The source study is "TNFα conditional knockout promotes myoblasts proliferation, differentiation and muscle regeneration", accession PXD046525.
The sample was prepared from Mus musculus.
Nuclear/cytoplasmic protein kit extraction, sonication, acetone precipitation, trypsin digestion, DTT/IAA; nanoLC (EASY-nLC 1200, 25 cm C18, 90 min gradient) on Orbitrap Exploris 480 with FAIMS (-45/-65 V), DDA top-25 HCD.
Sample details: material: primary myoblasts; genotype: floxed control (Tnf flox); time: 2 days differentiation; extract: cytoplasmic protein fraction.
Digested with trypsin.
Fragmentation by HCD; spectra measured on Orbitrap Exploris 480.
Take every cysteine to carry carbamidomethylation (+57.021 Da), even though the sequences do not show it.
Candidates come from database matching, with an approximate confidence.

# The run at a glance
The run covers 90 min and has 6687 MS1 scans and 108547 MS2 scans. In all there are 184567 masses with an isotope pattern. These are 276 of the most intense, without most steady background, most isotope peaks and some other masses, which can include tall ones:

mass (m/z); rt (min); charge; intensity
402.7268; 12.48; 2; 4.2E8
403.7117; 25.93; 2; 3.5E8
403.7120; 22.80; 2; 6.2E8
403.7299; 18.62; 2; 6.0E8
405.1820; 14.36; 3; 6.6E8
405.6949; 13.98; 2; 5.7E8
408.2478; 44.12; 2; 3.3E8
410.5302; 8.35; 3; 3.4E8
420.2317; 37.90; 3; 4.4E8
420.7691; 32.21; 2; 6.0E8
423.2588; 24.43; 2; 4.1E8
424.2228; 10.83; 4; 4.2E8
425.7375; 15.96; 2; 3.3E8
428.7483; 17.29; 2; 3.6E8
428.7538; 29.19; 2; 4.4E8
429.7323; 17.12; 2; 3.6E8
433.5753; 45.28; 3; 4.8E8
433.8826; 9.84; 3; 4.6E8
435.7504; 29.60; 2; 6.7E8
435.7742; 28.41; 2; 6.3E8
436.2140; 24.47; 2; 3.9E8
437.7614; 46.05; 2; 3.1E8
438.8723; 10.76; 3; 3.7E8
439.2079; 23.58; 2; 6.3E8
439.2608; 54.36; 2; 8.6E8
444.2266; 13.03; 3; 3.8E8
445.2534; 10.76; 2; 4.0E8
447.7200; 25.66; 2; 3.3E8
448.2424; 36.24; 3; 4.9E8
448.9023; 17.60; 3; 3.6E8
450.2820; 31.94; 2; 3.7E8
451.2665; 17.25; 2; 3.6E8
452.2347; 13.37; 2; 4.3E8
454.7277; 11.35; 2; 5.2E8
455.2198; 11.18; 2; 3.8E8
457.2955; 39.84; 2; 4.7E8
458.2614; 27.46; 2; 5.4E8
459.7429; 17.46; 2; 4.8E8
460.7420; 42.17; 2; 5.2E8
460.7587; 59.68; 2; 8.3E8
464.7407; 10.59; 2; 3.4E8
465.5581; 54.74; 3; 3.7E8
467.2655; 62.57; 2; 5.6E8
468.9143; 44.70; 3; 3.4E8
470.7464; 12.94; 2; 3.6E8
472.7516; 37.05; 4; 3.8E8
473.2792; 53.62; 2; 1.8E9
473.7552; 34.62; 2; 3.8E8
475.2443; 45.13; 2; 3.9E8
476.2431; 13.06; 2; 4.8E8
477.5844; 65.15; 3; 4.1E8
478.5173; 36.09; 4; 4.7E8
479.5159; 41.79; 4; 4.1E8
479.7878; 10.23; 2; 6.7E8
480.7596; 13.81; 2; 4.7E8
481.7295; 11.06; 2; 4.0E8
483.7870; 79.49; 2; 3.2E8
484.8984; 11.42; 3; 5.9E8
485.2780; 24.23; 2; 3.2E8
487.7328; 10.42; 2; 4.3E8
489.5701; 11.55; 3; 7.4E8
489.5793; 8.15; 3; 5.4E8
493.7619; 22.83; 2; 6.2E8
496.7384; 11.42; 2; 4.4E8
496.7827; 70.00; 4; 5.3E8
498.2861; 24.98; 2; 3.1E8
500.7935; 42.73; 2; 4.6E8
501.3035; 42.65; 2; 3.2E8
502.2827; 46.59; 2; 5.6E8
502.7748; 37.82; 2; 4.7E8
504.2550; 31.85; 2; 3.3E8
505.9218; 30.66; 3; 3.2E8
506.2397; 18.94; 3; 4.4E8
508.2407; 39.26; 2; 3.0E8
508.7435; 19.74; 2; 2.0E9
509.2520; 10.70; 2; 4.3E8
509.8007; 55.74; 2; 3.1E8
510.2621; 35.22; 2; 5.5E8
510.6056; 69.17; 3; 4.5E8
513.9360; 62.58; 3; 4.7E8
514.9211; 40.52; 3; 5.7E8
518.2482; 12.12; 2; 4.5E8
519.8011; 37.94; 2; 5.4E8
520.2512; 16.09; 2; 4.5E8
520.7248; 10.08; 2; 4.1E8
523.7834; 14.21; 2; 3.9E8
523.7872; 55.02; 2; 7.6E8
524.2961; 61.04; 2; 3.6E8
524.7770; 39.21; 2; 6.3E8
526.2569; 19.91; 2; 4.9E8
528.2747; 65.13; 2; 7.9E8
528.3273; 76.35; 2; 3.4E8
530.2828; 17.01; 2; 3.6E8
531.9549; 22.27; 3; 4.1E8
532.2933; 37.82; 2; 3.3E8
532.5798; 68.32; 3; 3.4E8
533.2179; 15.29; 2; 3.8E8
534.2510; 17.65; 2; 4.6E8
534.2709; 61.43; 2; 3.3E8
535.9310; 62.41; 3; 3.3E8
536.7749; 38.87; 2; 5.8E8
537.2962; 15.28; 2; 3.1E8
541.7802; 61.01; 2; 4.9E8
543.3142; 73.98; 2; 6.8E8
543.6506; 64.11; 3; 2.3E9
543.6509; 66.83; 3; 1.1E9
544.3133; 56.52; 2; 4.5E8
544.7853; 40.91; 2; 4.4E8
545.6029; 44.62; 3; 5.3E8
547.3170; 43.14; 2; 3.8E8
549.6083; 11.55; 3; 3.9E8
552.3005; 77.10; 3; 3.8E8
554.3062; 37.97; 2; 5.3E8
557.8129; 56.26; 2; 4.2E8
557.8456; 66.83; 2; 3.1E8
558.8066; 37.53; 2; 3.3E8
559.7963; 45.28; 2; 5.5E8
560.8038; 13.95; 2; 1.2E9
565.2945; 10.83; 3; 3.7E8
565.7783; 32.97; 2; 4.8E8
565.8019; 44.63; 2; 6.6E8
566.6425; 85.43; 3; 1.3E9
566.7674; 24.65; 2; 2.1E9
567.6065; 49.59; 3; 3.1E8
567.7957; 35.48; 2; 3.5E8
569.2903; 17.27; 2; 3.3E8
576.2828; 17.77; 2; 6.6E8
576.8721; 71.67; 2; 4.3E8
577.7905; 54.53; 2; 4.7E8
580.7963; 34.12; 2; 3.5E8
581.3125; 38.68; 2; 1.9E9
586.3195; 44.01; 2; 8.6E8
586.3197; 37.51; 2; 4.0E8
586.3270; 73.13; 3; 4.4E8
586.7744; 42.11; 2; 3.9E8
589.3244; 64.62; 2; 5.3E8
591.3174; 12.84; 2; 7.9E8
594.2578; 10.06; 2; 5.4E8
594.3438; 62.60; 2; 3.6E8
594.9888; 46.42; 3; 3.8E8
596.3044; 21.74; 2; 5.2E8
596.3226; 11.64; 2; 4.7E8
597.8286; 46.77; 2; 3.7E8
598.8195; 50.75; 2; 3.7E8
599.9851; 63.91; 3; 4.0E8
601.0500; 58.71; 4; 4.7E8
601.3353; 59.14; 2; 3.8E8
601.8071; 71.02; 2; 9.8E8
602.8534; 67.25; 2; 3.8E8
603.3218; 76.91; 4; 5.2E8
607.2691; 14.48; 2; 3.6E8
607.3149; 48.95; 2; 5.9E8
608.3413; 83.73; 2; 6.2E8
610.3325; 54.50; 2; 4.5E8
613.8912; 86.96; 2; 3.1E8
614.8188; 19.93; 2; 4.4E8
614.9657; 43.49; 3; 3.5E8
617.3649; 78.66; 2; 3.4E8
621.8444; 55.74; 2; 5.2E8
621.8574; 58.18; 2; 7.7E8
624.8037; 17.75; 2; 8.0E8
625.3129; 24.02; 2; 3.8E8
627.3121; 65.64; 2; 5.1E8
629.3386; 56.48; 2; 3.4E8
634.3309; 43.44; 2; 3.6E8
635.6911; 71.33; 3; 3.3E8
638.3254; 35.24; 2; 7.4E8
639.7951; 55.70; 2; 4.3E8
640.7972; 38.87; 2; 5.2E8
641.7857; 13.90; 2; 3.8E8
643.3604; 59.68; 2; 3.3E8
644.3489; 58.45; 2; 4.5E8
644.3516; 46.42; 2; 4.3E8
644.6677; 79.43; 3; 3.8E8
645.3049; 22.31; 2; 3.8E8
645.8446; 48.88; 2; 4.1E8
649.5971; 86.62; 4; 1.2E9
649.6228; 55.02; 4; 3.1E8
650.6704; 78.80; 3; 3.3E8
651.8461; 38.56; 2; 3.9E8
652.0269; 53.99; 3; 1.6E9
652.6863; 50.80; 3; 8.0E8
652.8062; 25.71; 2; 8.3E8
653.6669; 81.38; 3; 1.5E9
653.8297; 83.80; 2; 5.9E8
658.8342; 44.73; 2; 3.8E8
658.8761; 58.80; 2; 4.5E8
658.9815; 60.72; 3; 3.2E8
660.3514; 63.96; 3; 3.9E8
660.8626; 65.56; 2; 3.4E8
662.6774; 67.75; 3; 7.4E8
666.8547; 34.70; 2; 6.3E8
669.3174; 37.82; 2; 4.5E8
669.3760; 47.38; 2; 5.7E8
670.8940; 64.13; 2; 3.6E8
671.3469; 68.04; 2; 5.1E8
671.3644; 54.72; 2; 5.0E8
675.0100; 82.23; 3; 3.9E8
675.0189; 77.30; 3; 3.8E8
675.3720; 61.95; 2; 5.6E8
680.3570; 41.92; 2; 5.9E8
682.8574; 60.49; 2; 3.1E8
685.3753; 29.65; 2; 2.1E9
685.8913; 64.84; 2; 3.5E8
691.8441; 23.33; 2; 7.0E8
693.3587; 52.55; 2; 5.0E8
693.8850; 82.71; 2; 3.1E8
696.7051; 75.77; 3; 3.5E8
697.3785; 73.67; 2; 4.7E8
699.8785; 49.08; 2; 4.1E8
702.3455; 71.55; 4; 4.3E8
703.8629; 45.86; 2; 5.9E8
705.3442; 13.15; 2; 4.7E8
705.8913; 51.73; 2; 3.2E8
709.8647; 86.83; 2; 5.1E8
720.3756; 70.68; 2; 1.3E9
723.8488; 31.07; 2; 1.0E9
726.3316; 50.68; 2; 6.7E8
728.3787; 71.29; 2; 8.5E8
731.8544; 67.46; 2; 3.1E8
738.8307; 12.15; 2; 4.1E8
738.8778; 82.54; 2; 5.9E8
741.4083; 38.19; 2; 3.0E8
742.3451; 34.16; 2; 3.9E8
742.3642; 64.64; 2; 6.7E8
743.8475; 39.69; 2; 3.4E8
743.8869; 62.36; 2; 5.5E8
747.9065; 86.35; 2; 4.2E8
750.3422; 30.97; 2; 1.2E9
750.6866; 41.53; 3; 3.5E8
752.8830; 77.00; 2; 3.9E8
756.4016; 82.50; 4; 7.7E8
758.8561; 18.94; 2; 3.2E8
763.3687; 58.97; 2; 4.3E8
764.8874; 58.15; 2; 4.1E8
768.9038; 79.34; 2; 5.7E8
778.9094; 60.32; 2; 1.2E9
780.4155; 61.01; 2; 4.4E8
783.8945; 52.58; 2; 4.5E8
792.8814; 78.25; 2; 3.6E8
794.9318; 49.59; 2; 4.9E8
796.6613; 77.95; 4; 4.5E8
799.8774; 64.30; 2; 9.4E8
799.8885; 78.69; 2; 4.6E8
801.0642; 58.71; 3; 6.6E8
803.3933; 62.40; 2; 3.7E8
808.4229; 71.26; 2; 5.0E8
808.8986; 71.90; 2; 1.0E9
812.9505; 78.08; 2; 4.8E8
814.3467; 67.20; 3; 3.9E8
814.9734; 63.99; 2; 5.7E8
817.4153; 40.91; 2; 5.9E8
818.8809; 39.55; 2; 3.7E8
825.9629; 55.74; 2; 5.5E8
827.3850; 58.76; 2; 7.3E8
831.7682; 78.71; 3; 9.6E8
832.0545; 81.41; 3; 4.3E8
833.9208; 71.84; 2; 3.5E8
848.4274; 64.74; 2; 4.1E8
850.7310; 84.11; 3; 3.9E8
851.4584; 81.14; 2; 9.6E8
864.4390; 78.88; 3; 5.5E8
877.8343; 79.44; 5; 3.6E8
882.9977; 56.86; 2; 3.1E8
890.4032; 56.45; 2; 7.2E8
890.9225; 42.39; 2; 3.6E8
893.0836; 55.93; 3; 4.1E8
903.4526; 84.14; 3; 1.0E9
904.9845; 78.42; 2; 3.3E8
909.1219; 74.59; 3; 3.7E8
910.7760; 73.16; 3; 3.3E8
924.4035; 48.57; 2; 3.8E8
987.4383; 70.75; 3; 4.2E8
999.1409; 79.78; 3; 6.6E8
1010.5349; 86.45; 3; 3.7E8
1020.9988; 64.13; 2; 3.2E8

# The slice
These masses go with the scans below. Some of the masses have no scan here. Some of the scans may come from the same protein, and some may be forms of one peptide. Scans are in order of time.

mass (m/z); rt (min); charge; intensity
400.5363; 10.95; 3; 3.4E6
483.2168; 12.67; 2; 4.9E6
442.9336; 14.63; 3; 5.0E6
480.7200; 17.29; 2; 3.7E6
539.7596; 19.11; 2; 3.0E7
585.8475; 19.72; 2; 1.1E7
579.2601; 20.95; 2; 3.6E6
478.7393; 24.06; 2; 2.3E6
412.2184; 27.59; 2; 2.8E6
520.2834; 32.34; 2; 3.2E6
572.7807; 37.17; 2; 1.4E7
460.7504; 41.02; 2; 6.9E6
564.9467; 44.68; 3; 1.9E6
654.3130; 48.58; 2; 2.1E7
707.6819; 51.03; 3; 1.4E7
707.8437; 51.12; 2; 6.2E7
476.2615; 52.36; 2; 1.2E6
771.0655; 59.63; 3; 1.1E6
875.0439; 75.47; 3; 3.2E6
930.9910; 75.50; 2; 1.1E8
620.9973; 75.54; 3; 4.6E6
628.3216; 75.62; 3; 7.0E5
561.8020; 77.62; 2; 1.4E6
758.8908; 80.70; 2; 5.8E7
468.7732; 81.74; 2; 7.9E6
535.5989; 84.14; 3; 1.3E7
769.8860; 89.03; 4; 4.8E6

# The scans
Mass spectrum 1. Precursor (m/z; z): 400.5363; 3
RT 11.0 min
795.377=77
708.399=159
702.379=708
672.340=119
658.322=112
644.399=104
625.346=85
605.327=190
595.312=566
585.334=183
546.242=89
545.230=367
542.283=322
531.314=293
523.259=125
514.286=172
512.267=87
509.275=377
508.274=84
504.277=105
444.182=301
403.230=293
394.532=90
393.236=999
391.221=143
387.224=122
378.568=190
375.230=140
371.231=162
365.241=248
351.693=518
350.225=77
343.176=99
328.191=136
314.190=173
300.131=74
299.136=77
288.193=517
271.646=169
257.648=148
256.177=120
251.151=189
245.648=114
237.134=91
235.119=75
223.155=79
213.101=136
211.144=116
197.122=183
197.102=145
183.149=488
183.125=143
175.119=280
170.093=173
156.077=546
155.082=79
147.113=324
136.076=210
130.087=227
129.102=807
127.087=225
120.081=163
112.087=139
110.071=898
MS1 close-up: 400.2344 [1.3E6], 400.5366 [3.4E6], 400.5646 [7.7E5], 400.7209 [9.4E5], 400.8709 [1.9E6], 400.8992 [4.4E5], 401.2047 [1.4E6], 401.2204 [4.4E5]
Annotation: {"110.07": "immonium H", "127.09": "a2", "155.08": "b2", "156.08": "y1", "213.10": "y2", "271.65": "b5++", "300.13": "y3", "328.19": "b6++", "394.53": "p-H2O+++", "444.18": "y5", "514.29": "a5", "523.26": "y10++", "542.28": "b5", "545.23": "y6", "658.32": "y7", "795.38": "y8"}
Candidate sequences:
1. GPHLHLTGSSGH, 0.99

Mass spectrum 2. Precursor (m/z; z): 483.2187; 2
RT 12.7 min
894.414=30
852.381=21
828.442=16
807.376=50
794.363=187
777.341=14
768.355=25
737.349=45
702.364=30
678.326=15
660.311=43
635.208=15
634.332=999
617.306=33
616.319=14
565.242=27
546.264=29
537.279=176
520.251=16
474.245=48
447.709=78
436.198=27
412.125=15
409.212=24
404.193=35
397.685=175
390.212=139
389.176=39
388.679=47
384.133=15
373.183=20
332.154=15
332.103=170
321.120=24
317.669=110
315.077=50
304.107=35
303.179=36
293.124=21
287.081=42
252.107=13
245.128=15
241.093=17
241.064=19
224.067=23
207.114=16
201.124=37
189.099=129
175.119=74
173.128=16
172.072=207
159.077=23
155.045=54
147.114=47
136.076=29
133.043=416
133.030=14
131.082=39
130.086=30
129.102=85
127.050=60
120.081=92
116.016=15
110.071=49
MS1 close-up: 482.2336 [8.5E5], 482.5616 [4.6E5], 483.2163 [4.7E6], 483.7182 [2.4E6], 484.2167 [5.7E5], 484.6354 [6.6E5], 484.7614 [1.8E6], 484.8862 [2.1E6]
Annotation: {"120.08": "immonium F", "133.04": "immonium C(cam)", "155.05": "b2-NH3", "172.07": "b2", "175.12": "y1", "245.13": "PF internal", "303.18": "y2", "304.11": "a3", "315.08": "b3-NH3", "317.67": "y5++", "332.10": "b3", "373.18": "y3-NH3", "388.68": "y6-H2O++", "389.18": "y6-NH3++", "390.21": "y3", "397.69": "y6++", "412.13": "b4-NH3", "520.25": "y4-NH3", "537.28": "y4", "616.32": "y5-H2O", "617.31": "y5-NH3", "634.33": "y5", "777.34": "y6-NH3", "794.36": "y6"}
Candidate sequences:
1. GNCPFSQR, 0.99

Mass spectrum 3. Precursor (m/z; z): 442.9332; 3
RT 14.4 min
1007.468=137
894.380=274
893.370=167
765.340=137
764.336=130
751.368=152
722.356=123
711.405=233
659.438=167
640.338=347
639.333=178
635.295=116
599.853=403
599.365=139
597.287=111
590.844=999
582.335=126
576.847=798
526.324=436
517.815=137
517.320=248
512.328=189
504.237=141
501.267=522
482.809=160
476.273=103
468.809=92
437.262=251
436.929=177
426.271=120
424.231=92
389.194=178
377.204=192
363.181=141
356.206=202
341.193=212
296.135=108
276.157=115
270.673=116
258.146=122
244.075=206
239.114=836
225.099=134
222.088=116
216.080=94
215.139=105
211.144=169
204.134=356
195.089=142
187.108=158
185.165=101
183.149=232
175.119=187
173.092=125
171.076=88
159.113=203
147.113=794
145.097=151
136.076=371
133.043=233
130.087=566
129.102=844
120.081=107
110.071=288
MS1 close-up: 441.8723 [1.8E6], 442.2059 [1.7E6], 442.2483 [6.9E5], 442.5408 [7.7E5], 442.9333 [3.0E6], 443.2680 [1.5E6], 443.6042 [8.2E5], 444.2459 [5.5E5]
Annotation: {"129.10": "y1-H2O", "130.09": "y1-NH3", "147.11": "y1", "173.09": "y3-H2O++", "258.15": "y2-H2O", "270.67": "b4++", "276.16": "y2", "426.27": "b7++", "436.93": "p-H2O+++", "437.26": "p-NH3+++", "476.27": "y4", "482.81": "b8++", "517.32": "b9-H2O++", "517.82": "b9-NH3++", "526.32": "b9++", "576.85": "y10-H2O++", "582.34": "b10-NH3++", "590.84": "b10++"}
Candidate sequences:
1. RLNRPLTLSEK, 0.75

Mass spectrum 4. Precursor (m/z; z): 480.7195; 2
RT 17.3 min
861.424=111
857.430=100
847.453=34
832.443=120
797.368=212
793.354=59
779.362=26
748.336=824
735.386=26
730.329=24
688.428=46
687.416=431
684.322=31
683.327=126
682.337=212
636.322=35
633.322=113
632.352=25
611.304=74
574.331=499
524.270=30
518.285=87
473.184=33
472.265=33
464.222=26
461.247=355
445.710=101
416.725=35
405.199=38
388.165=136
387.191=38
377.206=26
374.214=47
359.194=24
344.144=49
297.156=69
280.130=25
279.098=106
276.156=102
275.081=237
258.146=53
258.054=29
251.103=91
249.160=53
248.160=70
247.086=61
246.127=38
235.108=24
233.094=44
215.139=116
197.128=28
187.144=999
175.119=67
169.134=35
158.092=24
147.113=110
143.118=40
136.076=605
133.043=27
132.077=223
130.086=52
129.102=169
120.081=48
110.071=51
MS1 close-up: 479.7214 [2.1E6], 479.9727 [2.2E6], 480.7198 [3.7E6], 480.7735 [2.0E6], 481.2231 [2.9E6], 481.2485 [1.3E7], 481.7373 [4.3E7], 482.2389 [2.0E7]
Annotation: {"120.08": "immonium F", "129.10": "y1-H2O", "130.09": "y1-NH3", "136.08": "immonium Y", "147.11": "y1", "248.16": "y2", "251.10": "a2", "279.10": "b2", "359.19": "y3-H2O", "377.21": "y3", "524.27": "y4", "611.30": "y5", "682.34": "y6", "779.36": "y7-H2O", "797.37": "y7"}
Candidate sequences:
1. YDASFETK, 0.99

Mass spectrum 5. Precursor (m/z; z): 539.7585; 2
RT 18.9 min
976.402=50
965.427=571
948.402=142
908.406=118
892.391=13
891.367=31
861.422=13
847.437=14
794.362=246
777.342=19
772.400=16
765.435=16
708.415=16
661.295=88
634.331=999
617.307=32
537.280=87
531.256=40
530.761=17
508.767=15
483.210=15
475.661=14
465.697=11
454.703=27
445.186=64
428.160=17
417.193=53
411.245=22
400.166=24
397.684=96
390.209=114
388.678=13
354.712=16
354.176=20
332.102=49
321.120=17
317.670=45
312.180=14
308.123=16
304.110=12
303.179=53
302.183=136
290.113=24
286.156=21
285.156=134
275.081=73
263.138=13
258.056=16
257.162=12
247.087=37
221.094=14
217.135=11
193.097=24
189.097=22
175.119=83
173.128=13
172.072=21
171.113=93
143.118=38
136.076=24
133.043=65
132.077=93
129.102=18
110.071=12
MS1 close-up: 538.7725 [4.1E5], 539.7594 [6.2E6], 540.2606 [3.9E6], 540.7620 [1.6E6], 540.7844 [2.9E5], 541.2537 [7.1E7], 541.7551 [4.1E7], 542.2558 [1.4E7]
Compared with scan 2, this peptide measures about 113.08 Da heavier. The peaks in common include scan 2's y1, y2, y3, y4, y5, y5++, y6 and y6++. Shifted by that mass: that scan's b2 to 285.16 (b3 here), b3 to 445.19 (b4 here).
Annotation: {"133.04": "immonium C(cam)", "143.12": "a2", "171.11": "b2", "172.07": "GN internal", "175.12": "y1", "247.09": "NC-CO internal", "257.16": "a3", "275.08": "NC internal", "285.16": "b3", "303.18": "y2", "317.67": "y5++", "332.10": "GNC internal", "388.68": "y6-H2O++", "390.21": "y3", "397.68": "y6++", "417.19": "a4", "428.16": "b4-NH3", "445.19": "b4", "454.70": "y7++", "537.28": "y4", "617.31": "y5-NH3", "634.33": "y5", "777.34": "y6-NH3", "794.36": "y6", "908.41": "y7", "948.40": "y8-NH3", "965.43": "y8"}
Candidate sequences:
1. IGNCPFSQR, 0.99

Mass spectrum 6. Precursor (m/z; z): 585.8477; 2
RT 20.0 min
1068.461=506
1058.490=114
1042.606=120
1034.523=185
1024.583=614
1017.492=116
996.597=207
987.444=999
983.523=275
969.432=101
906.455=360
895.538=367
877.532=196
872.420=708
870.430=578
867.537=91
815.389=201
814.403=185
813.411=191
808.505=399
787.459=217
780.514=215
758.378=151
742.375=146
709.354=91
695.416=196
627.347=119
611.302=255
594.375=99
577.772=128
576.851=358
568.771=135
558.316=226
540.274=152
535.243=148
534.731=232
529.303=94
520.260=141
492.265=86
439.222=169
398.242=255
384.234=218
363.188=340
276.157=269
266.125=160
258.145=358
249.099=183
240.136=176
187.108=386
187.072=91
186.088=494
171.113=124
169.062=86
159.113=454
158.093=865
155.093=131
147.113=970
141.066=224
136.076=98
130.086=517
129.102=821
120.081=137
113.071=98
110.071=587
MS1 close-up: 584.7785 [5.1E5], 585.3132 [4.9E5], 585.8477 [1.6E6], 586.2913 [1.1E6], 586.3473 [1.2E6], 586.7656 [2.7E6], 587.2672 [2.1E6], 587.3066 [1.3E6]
Annotation: {"129.10": "y1-H2O", "130.09": "y1-NH3", "147.11": "y1", "258.15": "y2-H2O", "276.16": "y2", "363.19": "y3", "384.23": "b3", "529.30": "y9++", "576.85": "p-H2O++", "594.38": "b5", "695.42": "b6", "780.51": "a7", "787.46": "y7", "808.51": "b7", "867.54": "a8", "877.53": "b8-H2O", "895.54": "b8", "1024.58": "b9"}
Candidate sequences:
1. LNRPLTLSEK, 0.99
Likely interfering peptide: NADGGFATYEK, 2+, precursor 586.77. Ions: b2 186.09, y3 439.22, y5 611.30, y6 758.38, y7 815.39, y8 872.42, y9 987.44

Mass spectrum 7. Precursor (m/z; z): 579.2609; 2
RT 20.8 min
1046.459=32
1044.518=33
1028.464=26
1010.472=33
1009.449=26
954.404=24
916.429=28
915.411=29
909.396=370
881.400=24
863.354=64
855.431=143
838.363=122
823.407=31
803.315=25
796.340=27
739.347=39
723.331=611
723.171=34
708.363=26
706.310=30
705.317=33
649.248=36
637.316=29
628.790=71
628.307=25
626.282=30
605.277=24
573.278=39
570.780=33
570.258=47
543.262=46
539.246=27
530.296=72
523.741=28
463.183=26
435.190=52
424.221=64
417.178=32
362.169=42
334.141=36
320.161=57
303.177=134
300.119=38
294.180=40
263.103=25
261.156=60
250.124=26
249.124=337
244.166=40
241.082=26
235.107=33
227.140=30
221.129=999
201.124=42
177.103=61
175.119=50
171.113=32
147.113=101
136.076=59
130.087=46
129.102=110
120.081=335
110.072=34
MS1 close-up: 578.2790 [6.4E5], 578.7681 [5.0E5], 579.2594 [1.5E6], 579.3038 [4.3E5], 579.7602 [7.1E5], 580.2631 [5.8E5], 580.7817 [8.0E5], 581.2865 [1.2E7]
Annotation: {"120.08": "immonium F", "129.10": "y1-H2O", "130.09": "y1-NH3", "136.08": "immonium Y", "147.11": "y1", "221.13": "a2", "249.12": "b2", "261.16": "y2", "300.12": "DPS internal", "320.16": "b3", "334.14": "FAD internal", "362.17": "y6++", "417.18": "b4-H2O", "424.22": "y3", "435.19": "b4", "463.18": "PSDY internal", "539.25": "y4", "570.26": "p-H2O++", "626.28": "y5", "705.32": "y6-H2O", "706.31": "y6-NH3", "723.33": "y6", "838.36": "y7", "909.40": "y8"}
Candidate sequences:
1. TFADPSDYNK, 0.99

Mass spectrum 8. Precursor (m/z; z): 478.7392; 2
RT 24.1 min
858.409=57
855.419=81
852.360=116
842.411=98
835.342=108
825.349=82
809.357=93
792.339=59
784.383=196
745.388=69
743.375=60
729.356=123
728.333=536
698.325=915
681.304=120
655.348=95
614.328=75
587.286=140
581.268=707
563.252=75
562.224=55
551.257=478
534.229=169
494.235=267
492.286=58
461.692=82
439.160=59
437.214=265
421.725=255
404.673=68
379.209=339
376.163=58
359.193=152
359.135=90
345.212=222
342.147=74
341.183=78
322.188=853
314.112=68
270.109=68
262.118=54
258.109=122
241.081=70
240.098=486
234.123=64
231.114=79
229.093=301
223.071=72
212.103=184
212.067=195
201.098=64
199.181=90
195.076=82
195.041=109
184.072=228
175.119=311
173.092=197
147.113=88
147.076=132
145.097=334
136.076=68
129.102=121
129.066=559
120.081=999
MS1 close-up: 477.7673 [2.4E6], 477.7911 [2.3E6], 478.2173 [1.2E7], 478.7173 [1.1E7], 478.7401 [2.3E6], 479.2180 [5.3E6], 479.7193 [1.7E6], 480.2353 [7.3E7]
Annotation: {"120.08": "immonium F", "129.10": "y1-H2O", "136.08": "immonium Y", "145.10": "a2", "147.11": "y1", "173.09": "b2", "345.21": "y3", "492.29": "y4", "655.35": "y5", "784.38": "y6", "855.42": "y7"}
Candidate sequences:
1. TAEYFPTK, 0.99

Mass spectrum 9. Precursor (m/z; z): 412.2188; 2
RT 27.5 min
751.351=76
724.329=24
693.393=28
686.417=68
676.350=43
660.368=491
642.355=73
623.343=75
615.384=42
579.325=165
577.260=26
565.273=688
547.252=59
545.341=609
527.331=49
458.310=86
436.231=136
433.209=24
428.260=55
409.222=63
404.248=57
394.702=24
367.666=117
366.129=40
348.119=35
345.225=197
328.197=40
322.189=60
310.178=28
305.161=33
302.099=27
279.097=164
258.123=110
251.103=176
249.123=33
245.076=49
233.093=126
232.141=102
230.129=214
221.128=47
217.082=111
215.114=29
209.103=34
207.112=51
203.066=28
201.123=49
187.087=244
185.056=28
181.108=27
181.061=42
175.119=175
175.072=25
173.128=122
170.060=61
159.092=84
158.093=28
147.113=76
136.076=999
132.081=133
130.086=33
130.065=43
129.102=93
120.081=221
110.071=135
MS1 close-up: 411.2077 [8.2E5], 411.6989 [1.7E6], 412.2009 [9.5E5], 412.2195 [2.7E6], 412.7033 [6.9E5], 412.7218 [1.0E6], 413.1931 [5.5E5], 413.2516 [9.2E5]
Annotation: {"136.08": "immonium Y", "158.09": "y1-NH3", "173.13": "SL-CO internal", "175.07": "DS-CO internal", "175.12": "y1", "185.06": "DS-H2O internal", "201.12": "SL internal", "203.07": "DS internal", "215.11": "y2-NH3", "232.14": "y2", "251.10": "a2", "279.10": "b2", "328.20": "y3-NH3", "345.23": "y3", "348.12": "b3-H2O", "366.13": "b3", "458.31": "y4", "527.33": "y5-H2O", "545.34": "y5", "642.36": "y6-H2O", "660.37": "y6"}
Candidate sequences:
1. YDSLLGR, 0.99

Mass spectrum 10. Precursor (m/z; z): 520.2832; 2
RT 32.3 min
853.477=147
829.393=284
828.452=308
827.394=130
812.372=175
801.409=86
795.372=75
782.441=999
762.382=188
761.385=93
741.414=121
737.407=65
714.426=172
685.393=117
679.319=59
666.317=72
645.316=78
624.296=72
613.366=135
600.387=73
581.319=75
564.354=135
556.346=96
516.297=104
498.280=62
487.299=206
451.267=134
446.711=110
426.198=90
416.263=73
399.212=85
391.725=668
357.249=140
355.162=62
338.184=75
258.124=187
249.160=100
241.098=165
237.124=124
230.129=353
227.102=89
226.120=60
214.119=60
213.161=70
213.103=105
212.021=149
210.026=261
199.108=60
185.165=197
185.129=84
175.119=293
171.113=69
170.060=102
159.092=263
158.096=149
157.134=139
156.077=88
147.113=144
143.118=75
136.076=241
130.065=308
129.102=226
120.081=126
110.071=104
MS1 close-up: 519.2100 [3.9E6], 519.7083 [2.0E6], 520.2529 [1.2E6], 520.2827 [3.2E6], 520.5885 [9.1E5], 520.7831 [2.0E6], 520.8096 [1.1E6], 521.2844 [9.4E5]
Annotation: {"129.10": "y1-H2O", "147.11": "y1", "159.09": "immonium W", "230.13": "a2", "258.12": "b2", "355.16": "PEQ internal", "357.25": "y3", "391.73": "y7++", "426.20": "APEQ internal", "556.35": "y5", "685.39": "y6", "782.44": "y7", "853.48": "y8"}
Candidate sequences:
1. WAPEQAPLK, 0.99

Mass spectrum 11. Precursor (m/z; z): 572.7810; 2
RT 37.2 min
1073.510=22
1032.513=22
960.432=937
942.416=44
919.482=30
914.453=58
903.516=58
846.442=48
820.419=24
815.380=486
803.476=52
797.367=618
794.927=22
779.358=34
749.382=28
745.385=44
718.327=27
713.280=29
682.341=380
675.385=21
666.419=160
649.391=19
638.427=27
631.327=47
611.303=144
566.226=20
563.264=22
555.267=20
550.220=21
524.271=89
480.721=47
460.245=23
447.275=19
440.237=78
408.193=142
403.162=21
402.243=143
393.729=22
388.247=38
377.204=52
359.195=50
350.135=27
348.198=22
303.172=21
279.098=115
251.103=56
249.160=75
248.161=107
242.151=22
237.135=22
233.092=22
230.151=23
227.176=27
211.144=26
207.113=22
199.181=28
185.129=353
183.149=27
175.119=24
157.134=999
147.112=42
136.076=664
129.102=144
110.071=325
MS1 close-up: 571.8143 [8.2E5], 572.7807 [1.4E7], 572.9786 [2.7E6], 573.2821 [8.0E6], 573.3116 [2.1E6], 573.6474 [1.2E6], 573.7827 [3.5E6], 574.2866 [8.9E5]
Against scan 4, this peptide measures about 184.12 Da heavier. Shared peaks include scan 4's y1, y2, y3, y4, y5, y6 and y7.
Annotation: {"129.10": "y1-H2O", "136.08": "immonium Y", "147.11": "y1", "157.13": "a2", "185.13": "b2", "230.15": "y2-H2O", "248.16": "y2", "251.10": "YD-CO internal", "279.10": "YD internal", "350.14": "YDA internal", "359.20": "y3-H2O", "377.20": "y3", "480.72": "y8++", "524.27": "y4", "611.30": "y5", "682.34": "y6", "779.36": "y7-H2O", "797.37": "y7", "942.42": "y8-H2O", "960.43": "y8", "1073.51": "y9"}
Candidate sequences:
1. ALYDASFETK, 0.99

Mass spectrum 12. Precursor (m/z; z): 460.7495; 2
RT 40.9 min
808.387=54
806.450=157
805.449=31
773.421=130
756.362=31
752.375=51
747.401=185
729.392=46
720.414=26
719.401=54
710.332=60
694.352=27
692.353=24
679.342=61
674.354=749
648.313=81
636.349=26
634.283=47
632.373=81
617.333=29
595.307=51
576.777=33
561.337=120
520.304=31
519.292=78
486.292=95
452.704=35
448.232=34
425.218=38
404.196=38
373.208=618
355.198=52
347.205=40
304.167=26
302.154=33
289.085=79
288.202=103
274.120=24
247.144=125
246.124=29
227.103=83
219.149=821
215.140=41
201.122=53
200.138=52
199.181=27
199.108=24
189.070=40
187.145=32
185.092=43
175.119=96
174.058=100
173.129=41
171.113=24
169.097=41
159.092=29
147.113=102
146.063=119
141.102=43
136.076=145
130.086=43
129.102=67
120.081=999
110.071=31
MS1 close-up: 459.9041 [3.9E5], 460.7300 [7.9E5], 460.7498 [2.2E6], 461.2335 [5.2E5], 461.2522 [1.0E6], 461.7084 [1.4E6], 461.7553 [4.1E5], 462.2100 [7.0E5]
Annotation: {"120.08": "immonium F", "129.10": "y1-H2O", "130.09": "y1-NH3", "147.11": "y1", "189.07": "GM internal", "199.11": "PE-CO internal", "219.15": "a2", "227.10": "PE internal", "247.14": "b2", "302.15": "GML internal", "304.17": "b3", "355.20": "y3-H2O", "373.21": "y3", "486.29": "y4", "617.33": "y5", "674.35": "y6", "773.42": "y7"}
Candidate sequences:
1. FVGMLPEK, 0.99

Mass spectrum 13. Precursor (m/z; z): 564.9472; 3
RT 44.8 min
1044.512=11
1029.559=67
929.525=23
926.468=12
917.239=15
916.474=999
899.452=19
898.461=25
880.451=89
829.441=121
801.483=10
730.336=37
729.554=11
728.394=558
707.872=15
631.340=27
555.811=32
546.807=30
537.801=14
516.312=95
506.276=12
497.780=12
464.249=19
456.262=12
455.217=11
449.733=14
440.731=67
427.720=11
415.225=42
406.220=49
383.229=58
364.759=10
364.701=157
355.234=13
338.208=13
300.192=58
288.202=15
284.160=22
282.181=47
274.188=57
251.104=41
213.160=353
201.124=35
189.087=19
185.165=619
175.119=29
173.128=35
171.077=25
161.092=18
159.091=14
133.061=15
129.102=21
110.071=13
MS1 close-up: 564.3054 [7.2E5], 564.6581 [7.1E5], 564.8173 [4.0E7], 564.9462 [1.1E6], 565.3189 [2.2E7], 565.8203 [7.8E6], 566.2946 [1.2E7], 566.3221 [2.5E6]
Annotation: {"159.09": "immonium W", "175.12": "y1", "251.10": "a2", "707.87": "y12++", "730.34": "y6", "1044.51": "y8"}
Candidate sequences:
1. DYATVVWKPEEEAR, 0.90
Likely interfering peptide: VLSTPDLEVR, 2+, precursor 564.82. Ions: b2 213.16, y2 274.19, b3 300.19, y4 516.31, y5 631.34, y6 728.39, y7 829.44, y8 916.47, y9 1029.56

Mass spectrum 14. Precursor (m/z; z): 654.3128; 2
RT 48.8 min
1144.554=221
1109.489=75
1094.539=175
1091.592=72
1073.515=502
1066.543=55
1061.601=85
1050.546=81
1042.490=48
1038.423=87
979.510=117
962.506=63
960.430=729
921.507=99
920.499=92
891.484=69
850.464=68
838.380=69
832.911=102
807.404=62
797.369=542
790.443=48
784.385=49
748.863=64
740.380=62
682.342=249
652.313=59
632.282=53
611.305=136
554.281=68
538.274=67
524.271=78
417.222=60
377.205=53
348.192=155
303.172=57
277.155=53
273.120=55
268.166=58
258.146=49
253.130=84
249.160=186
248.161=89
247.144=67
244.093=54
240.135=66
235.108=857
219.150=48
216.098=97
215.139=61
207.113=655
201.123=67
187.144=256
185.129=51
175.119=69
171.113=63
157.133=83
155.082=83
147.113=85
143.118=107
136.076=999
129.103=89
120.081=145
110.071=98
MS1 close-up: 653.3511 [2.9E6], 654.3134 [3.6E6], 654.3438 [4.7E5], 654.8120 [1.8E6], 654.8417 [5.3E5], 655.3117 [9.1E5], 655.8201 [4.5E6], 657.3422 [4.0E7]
Relative to scan 11, this peptide measures about 163.06 Da heavier. The peaks in common include that scan's y2, y3, y4, y5, y6, y7, y8 and y9. Shifted by that mass: that scan's b2 to 348.19 (b3 here).
Annotation: {"120.08": "immonium F", "129.10": "y1-H2O", "136.08": "immonium Y", "147.11": "y1", "157.13": "AL-CO internal", "185.13": "AL internal", "207.11": "a2", "235.11": "b2", "248.16": "y2", "249.16": "LY-CO internal", "277.16": "LY internal", "348.19": "b3", "377.21": "y3", "524.27": "y4", "611.31": "y5", "682.34": "y6", "797.37": "y7", "960.43": "y8", "1073.52": "y9", "1144.55": "y10"}
Candidate sequences:
1. YALYDASFETK, 0.99

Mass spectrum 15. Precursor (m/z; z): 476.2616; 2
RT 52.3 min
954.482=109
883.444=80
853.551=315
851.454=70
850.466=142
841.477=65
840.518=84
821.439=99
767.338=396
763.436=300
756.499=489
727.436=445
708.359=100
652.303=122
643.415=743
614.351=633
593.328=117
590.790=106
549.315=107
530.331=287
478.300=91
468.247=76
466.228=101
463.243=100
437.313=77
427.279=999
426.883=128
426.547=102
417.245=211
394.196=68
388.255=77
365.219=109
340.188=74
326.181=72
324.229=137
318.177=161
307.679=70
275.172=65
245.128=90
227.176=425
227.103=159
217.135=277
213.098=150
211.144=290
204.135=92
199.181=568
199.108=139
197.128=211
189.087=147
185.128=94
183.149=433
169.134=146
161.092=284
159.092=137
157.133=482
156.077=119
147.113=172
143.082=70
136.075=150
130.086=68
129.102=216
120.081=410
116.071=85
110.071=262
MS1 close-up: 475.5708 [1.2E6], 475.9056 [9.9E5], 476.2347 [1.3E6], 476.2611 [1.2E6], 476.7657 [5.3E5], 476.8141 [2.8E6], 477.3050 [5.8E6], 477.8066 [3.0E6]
Annotation: {"120.08": "immonium F", "129.10": "y1-H2O", "130.09": "y1-NH3", "147.11": "y1", "161.09": "a2", "189.09": "b2", "365.22": "y3", "478.30": "y4", "593.33": "y5", "763.44": "y7", "850.47": "y8"}
Candidate sequences:
1. TSGLDIFAK, 0.90

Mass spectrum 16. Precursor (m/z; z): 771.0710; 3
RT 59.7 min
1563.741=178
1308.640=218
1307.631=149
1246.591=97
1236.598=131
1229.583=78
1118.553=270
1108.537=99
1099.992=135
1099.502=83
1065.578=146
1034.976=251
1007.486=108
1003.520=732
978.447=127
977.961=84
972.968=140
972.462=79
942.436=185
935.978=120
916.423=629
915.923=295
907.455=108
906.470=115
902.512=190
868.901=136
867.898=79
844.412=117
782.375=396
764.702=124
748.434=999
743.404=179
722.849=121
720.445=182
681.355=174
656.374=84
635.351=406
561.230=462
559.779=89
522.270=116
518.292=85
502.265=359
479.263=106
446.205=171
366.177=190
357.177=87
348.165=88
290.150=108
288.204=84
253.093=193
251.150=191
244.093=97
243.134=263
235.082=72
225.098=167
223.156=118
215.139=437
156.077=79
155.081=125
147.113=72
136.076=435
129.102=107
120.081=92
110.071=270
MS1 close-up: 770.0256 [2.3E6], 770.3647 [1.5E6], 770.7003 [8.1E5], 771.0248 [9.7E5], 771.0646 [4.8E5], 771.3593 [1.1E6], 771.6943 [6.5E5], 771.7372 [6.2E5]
Annotation: {"110.07": "immonium H", "129.10": "y1-H2O", "136.08": "immonium Y", "147.11": "y1", "155.08": "PG internal", "215.14": "TL internal", "223.16": "a2", "244.09": "QD internal", "251.15": "b2", "446.21": "PGYQ internal", "502.27": "y9++", "522.27": "b5", "559.78": "y10++", "561.23": "PGYQD internal", "635.35": "b6", "656.37": "y6", "720.45": "a7", "743.40": "y7", "748.43": "b7", "782.38": "y14++", "902.51": "b9", "906.47": "y8", "1003.52": "y9", "1065.58": "b10", "1118.55": "y10", "1229.58": "y11-NH3", "1563.74": "y14"}
Candidate sequences:
1. HLGVDLLPGYQDPYSGHTLTK, 0.90

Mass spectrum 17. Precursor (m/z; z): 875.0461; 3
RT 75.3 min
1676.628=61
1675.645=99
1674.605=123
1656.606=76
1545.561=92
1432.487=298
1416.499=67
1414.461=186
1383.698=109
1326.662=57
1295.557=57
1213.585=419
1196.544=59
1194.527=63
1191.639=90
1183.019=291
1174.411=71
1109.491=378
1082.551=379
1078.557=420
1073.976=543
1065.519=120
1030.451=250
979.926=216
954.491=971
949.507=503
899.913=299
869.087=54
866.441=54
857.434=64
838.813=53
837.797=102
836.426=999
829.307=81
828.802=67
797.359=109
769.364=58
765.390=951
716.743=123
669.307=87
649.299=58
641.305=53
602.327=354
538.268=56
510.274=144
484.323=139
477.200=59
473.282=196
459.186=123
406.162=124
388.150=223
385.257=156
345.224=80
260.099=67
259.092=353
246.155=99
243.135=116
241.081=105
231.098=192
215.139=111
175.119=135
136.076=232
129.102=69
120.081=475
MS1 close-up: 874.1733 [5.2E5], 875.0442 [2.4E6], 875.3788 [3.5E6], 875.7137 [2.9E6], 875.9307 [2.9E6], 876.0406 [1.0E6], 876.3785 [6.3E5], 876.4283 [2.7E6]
Annotation: {"120.08": "immonium F", "136.08": "immonium Y", "175.12": "y1", "215.14": "EI-CO internal", "231.10": "a2", "241.08": "b2-H2O", "243.14": "EI internal", "246.16": "y2", "259.09": "b2", "345.22": "y3", "388.15": "b3-H2O", "406.16": "b3", "459.19": "b4-H2O", "473.28": "y4", "477.20": "b4", "602.33": "y5", "765.39": "y6", "836.43": "y7", "899.91": "y15++", "949.51": "y8", "979.93": "y16++", "1030.45": "y17++", "1073.98": "y18++", "1078.56": "y9", "1109.49": "y19++", "1174.41": "b10", "1183.02": "y20++", "1191.64": "y10", "1414.46": "b12-H2O", "1432.49": "b12", "1545.56": "b13", "1656.61": "b14-H2O", "1674.61": "b14"}
Candidate sequences:
1. EEFASTCPDDEEIELAYEQVAR plus a sodium ion in place of a proton (+21.982 Da), site not determined, 0.90

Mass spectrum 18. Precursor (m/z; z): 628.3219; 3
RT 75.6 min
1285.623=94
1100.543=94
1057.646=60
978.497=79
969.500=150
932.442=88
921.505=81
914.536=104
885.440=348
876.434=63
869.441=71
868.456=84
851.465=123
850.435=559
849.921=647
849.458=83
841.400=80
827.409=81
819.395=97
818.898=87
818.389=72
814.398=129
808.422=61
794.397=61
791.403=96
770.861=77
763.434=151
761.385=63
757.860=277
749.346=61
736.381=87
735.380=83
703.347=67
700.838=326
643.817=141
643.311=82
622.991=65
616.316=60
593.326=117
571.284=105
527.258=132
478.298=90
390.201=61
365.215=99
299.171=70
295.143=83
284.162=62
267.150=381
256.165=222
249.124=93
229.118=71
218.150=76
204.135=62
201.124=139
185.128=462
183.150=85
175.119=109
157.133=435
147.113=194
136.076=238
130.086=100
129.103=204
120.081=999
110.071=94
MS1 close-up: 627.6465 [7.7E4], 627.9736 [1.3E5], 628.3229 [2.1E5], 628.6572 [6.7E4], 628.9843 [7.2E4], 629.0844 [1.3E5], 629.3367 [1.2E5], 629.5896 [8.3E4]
Relative to scan 15, the neutral mass is about 931.44 Da heavier. The peaks in common include that scan's y1, y3, y4, y5 and y7.
Annotation: {"120.08": "immonium F", "129.10": "y1-H2O", "130.09": "y1-NH3", "147.11": "y1", "157.13": "a2", "185.13": "b2", "201.12": "y2-NH3", "218.15": "y2", "229.12": "LD internal", "256.17": "b3", "299.17": "ALN internal", "365.22": "y3", "478.30": "y4", "593.33": "y5", "643.31": "y12-H2O++", "700.84": "y13++", "749.35": "y14-NH3++", "757.86": "y14++", "763.43": "y7", "814.40": "y15++", "818.39": "b8", "841.40": "y16-NH3++", "849.92": "y16++", "876.43": "y17-H2O++", "885.44": "y17++", "932.44": "b9", "1285.62": "y12-H2O"}
Candidate sequences:
1. LAALNPESNTSGLDIFAK plus a sodium ion in place of a proton (+21.982 Da), site not determined, 0.90

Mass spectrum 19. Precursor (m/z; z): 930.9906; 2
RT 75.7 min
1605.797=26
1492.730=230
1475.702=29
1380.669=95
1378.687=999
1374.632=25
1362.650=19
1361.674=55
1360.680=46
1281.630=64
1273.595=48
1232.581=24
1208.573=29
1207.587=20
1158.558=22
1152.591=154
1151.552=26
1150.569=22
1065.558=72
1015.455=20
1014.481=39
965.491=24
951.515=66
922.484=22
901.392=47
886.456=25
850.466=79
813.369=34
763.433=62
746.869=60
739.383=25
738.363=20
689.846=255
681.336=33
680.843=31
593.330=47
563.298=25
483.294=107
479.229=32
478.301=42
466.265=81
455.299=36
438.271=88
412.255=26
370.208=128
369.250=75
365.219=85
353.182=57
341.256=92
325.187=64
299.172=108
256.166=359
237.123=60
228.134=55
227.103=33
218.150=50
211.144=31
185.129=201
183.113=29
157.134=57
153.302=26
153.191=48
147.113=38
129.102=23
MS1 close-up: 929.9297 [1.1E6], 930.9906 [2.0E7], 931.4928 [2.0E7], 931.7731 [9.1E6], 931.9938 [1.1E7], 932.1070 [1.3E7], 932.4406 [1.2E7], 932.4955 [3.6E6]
Relative to scan 18, this peptide measures about 21.98 Da lighter. Shared peaks include that scan's b2, b3, y1, y2, y3, y4, y5 and y7. Shifted by that mass, divided by the ion's charge: scan 18's y13++ to 689.85, y14++ to 746.87.
Annotation: {"129.10": "y1-H2O", "147.11": "y1", "157.13": "a2", "185.13": "b2", "218.15": "y2", "227.10": "PE internal", "228.13": "LN internal", "256.17": "b3", "299.17": "ALN internal", "325.19": "LNP internal", "341.26": "a4", "365.22": "y3", "369.25": "b4", "370.21": "AALN internal", "455.30": "a5", "466.27": "b5-NH3", "478.30": "y4", "483.29": "b5", "593.33": "y5", "680.84": "y13-H2O++", "681.34": "y13-NH3++", "689.85": "y13++", "746.87": "y14++", "763.43": "y7", "850.47": "y8", "922.48": "p-NH3++", "951.52": "y9", "1065.56": "y10", "1152.59": "y11", "1281.63": "y12", "1360.68": "y13-H2O", "1361.67": "y13-H2O isotope", "1378.69": "y13", "1475.70": "y14-NH3", "1492.73": "y14"}
Candidate sequences:
1. LAALNPESNTSGLDIFAK, 0.99

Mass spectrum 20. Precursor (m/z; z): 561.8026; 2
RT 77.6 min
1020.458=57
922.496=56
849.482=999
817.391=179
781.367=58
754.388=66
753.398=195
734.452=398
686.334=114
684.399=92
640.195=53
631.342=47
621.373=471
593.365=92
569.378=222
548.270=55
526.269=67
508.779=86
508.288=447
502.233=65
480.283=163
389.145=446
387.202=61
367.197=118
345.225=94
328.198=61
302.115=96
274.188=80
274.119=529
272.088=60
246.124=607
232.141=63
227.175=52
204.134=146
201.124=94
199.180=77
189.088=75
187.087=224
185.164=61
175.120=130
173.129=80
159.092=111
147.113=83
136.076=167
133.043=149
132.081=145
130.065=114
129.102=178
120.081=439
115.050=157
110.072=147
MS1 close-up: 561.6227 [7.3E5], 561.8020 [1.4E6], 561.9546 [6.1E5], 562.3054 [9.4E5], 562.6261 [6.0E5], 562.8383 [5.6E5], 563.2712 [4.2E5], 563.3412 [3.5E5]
Annotation: {"136.08": "immonium Y", "159.09": "immonium W", "175.12": "y1", "199.18": "LI-CO internal", "227.18": "LI internal", "232.14": "y2", "246.12": "a2", "274.12": "b2", "302.12": "WD internal", "328.20": "y3-NH3", "345.23": "y3", "389.15": "b3", "502.23": "b4", "508.29": "y4", "621.37": "y5", "734.45": "y6", "849.48": "y7"}
Candidate sequences:
1. SWDLIYLGR, 0.99

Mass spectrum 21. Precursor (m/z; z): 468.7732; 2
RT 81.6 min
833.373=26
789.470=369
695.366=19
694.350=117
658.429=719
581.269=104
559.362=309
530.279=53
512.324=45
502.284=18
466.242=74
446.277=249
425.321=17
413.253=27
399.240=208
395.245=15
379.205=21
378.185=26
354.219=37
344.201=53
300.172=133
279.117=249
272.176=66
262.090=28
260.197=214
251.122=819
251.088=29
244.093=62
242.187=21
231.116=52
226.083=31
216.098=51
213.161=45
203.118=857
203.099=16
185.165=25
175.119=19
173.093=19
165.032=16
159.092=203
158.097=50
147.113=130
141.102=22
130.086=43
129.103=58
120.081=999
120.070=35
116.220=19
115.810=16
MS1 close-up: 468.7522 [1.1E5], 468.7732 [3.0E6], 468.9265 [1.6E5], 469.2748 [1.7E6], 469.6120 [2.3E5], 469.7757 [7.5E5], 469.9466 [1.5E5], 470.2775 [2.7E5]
Annotation: {"120.08": "immonium F", "129.10": "y1-H2O", "130.09": "y1-NH3", "147.11": "y1", "159.09": "immonium W", "185.17": "VL-CO internal", "213.16": "VL internal", "231.12": "MV internal", "242.19": "y2-H2O", "251.12": "a2", "260.20": "y2", "272.18": "LW-CO internal", "279.12": "b2", "300.17": "LW internal", "344.20": "MVL internal", "378.19": "b3", "399.24": "VLW internal", "413.25": "LWL internal", "446.28": "y3", "512.32": "VLWL internal", "530.28": "MVLW internal", "559.36": "y4", "658.43": "y5", "789.47": "y6"}
Candidate sequences:
1. FMVLWLK, 0.99

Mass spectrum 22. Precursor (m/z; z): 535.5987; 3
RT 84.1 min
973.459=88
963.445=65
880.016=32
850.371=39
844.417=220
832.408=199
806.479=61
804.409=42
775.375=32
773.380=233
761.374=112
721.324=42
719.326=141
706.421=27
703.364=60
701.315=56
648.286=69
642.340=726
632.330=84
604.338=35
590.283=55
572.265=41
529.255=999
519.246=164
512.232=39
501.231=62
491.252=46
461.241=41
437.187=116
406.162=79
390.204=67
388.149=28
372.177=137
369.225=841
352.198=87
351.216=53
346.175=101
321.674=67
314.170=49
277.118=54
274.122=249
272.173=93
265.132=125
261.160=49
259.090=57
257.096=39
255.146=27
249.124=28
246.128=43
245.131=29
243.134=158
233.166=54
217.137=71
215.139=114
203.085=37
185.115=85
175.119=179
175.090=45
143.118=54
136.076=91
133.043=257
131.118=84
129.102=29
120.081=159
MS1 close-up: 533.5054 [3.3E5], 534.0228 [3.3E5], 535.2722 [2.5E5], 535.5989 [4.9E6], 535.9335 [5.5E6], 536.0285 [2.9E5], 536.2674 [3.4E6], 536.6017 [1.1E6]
Annotation: {"120.08": "immonium F", "133.04": "immonium C(cam)", "175.09": "AM-CO internal", "175.12": "y1", "185.12": "y3++", "203.09": "AM internal", "215.14": "a2", "217.14": "ML-CO internal", "233.17": "FL-CO internal", "243.13": "b2", "245.13": "ML internal", "246.13": "LC-CO internal", "249.12": "EF-CO internal", "255.15": "y2-NH3", "259.09": "EE internal", "261.16": "FL internal", "265.13": "y4++", "272.17": "y2", "274.12": "LC internal", "277.12": "EF internal", "314.17": "LEA internal", "321.67": "y5++", "351.22": "y3-H2O", "352.20": "y3-NH3", "369.23": "y3", "372.18": "b3", "388.15": "EEF-H2O internal", "390.20": "EFL internal", "406.16": "EEF internal", "461.24": "FLEA internal", "491.25": "a4", "501.23": "b4-H2O", "512.23": "y4-NH3", "519.25": "b4", "529.26": "y4", "604.34": "a5", "632.33": "b5", "642.34": "y5", "761.37": "b6", "773.38": "y6", "832.41": "b7", "844.42": "y7", "963.45": "b8", "973.46": "y8"}
Candidate sequences:
1. IEEFLEAMLCPPR, 0.99

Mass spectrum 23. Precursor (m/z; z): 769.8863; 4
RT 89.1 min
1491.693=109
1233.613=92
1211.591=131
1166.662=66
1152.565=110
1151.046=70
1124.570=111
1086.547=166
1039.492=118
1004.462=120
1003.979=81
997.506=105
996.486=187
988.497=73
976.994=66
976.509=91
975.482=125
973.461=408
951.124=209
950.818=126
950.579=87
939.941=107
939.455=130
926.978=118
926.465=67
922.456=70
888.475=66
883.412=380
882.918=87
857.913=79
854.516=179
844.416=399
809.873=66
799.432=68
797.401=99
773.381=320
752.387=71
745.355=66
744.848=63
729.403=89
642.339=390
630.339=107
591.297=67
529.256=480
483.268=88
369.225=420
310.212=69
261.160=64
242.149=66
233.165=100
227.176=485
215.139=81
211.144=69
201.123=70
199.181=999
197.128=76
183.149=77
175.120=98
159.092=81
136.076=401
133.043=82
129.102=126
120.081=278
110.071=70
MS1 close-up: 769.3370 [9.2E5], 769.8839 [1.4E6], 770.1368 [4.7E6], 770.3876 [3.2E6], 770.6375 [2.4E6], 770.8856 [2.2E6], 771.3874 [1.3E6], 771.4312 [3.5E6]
Relative to scan 22, the neutral mass is about 1471.74 Da heavier. The peaks in common include that scan's y1, y3, y4, y5, y6, y7 and y8.
Annotation: {"110.07": "immonium H", "120.08": "immonium F", "133.04": "immonium C(cam)", "136.08": "immonium Y", "175.12": "y1", "199.18": "a2", "227.18": "b2", "233.17": "FL-CO internal", "261.16": "FL internal", "369.23": "y3", "529.26": "y4", "642.34": "y5", "773.38": "y6", "844.42": "y7", "922.46": "b16++", "973.46": "y8", "1086.55": "y9", "1151.05": "y19++", "1152.57": "b20++", "1233.61": "y10", "1491.69": "y12"}
Candidate sequences:
1. LLYGTEVHTDTNKIEEFLEAMLCPPR, 0.99

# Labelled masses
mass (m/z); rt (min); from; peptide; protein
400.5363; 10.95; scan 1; GPHLHLTGSSGH; Cercam
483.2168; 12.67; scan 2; GNCPFSQR; Clic1 (or a close relative)
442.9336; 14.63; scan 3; RLNRPLTLSEK (uncertain); Aco2, if the peptide is right
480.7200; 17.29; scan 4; YDASFETK; Dstn
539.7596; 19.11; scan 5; IGNCPFSQR; Clic1 (or a close relative)
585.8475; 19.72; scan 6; LNRPLTLSEK; Aco2
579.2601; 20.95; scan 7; TFADPSDYNK; Aco2
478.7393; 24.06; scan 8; TAEYFPTK; Cercam
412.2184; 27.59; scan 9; YDSLLGR; Ppp1r12a
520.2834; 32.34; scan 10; WAPEQAPLK; Dstn
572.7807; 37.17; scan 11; ALYDASFETK; Dstn
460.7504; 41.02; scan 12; FVGMLPEK; Dstn
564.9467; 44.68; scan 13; DYATVVWKPEEEAR; Cercam
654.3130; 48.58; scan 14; YALYDASFETK; Dstn
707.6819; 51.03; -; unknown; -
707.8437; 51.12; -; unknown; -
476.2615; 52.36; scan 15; TSGLDIFAK; Clic1
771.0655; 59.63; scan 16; HLGVDLLPGYQDPYSGHTLTK; Cercam
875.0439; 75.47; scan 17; EEFASTCPDDEEIELAYEQVAR, carrying a sodium ion in place of a proton (+21.982 Da) at an undetermined site; Clic1
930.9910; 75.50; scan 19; LAALNPESNTSGLDIFAK; Clic1
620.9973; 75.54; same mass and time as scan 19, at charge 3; LAALNPESNTSGLDIFAK; Clic1
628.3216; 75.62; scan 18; LAALNPESNTSGLDIFAK plus a sodium ion in place of a proton (+21.982 Da), site not determined; Clic1
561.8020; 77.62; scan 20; SWDLIYLGR; Cercam
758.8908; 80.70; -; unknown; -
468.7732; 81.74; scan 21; FMVLWLK; Clic1
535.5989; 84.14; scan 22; IEEFLEAMLCPPR; Clic1
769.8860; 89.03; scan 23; LLYGTEVHTDTNKIEEFLEAMLCPPR; Clic1

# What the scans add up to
- Scans 1, 8, 13, 16 and 20: 5 peptides of Inactive glycosyltransferase 25 family member 3 (Cercam, A3KGW5). These scans cover residues 87-100, 190-197, 363-383, 437-445 and 571-582 of its 592 residues.
- Scans 2, 5, 15, 17, 18, 19, 21, 22 and 23: 8 peptides of Chloride intracellular channel protein 1 (Clic1, Q9Z1Q5). These scans cover residues 21-29, 31-37, 67-92, 96-113 and 217-238 of its 241 residues. 2 of the peptides could also come from a close relative.
- Scans 4, 10, 11, 12 and 14: 5 peptides of Destrin (Dstn, Q9R0P5). These scans cover residues 71-78, 82-92 and 104-112 of its 165 residues.
- Scans 6 and 7: 2 peptides of Aconitate hydratase, mitochondrial (Aco2, Q99KI0). These scans cover residues 59-68 and 708-717 of its 780 residues. Scan 3 may belong here too.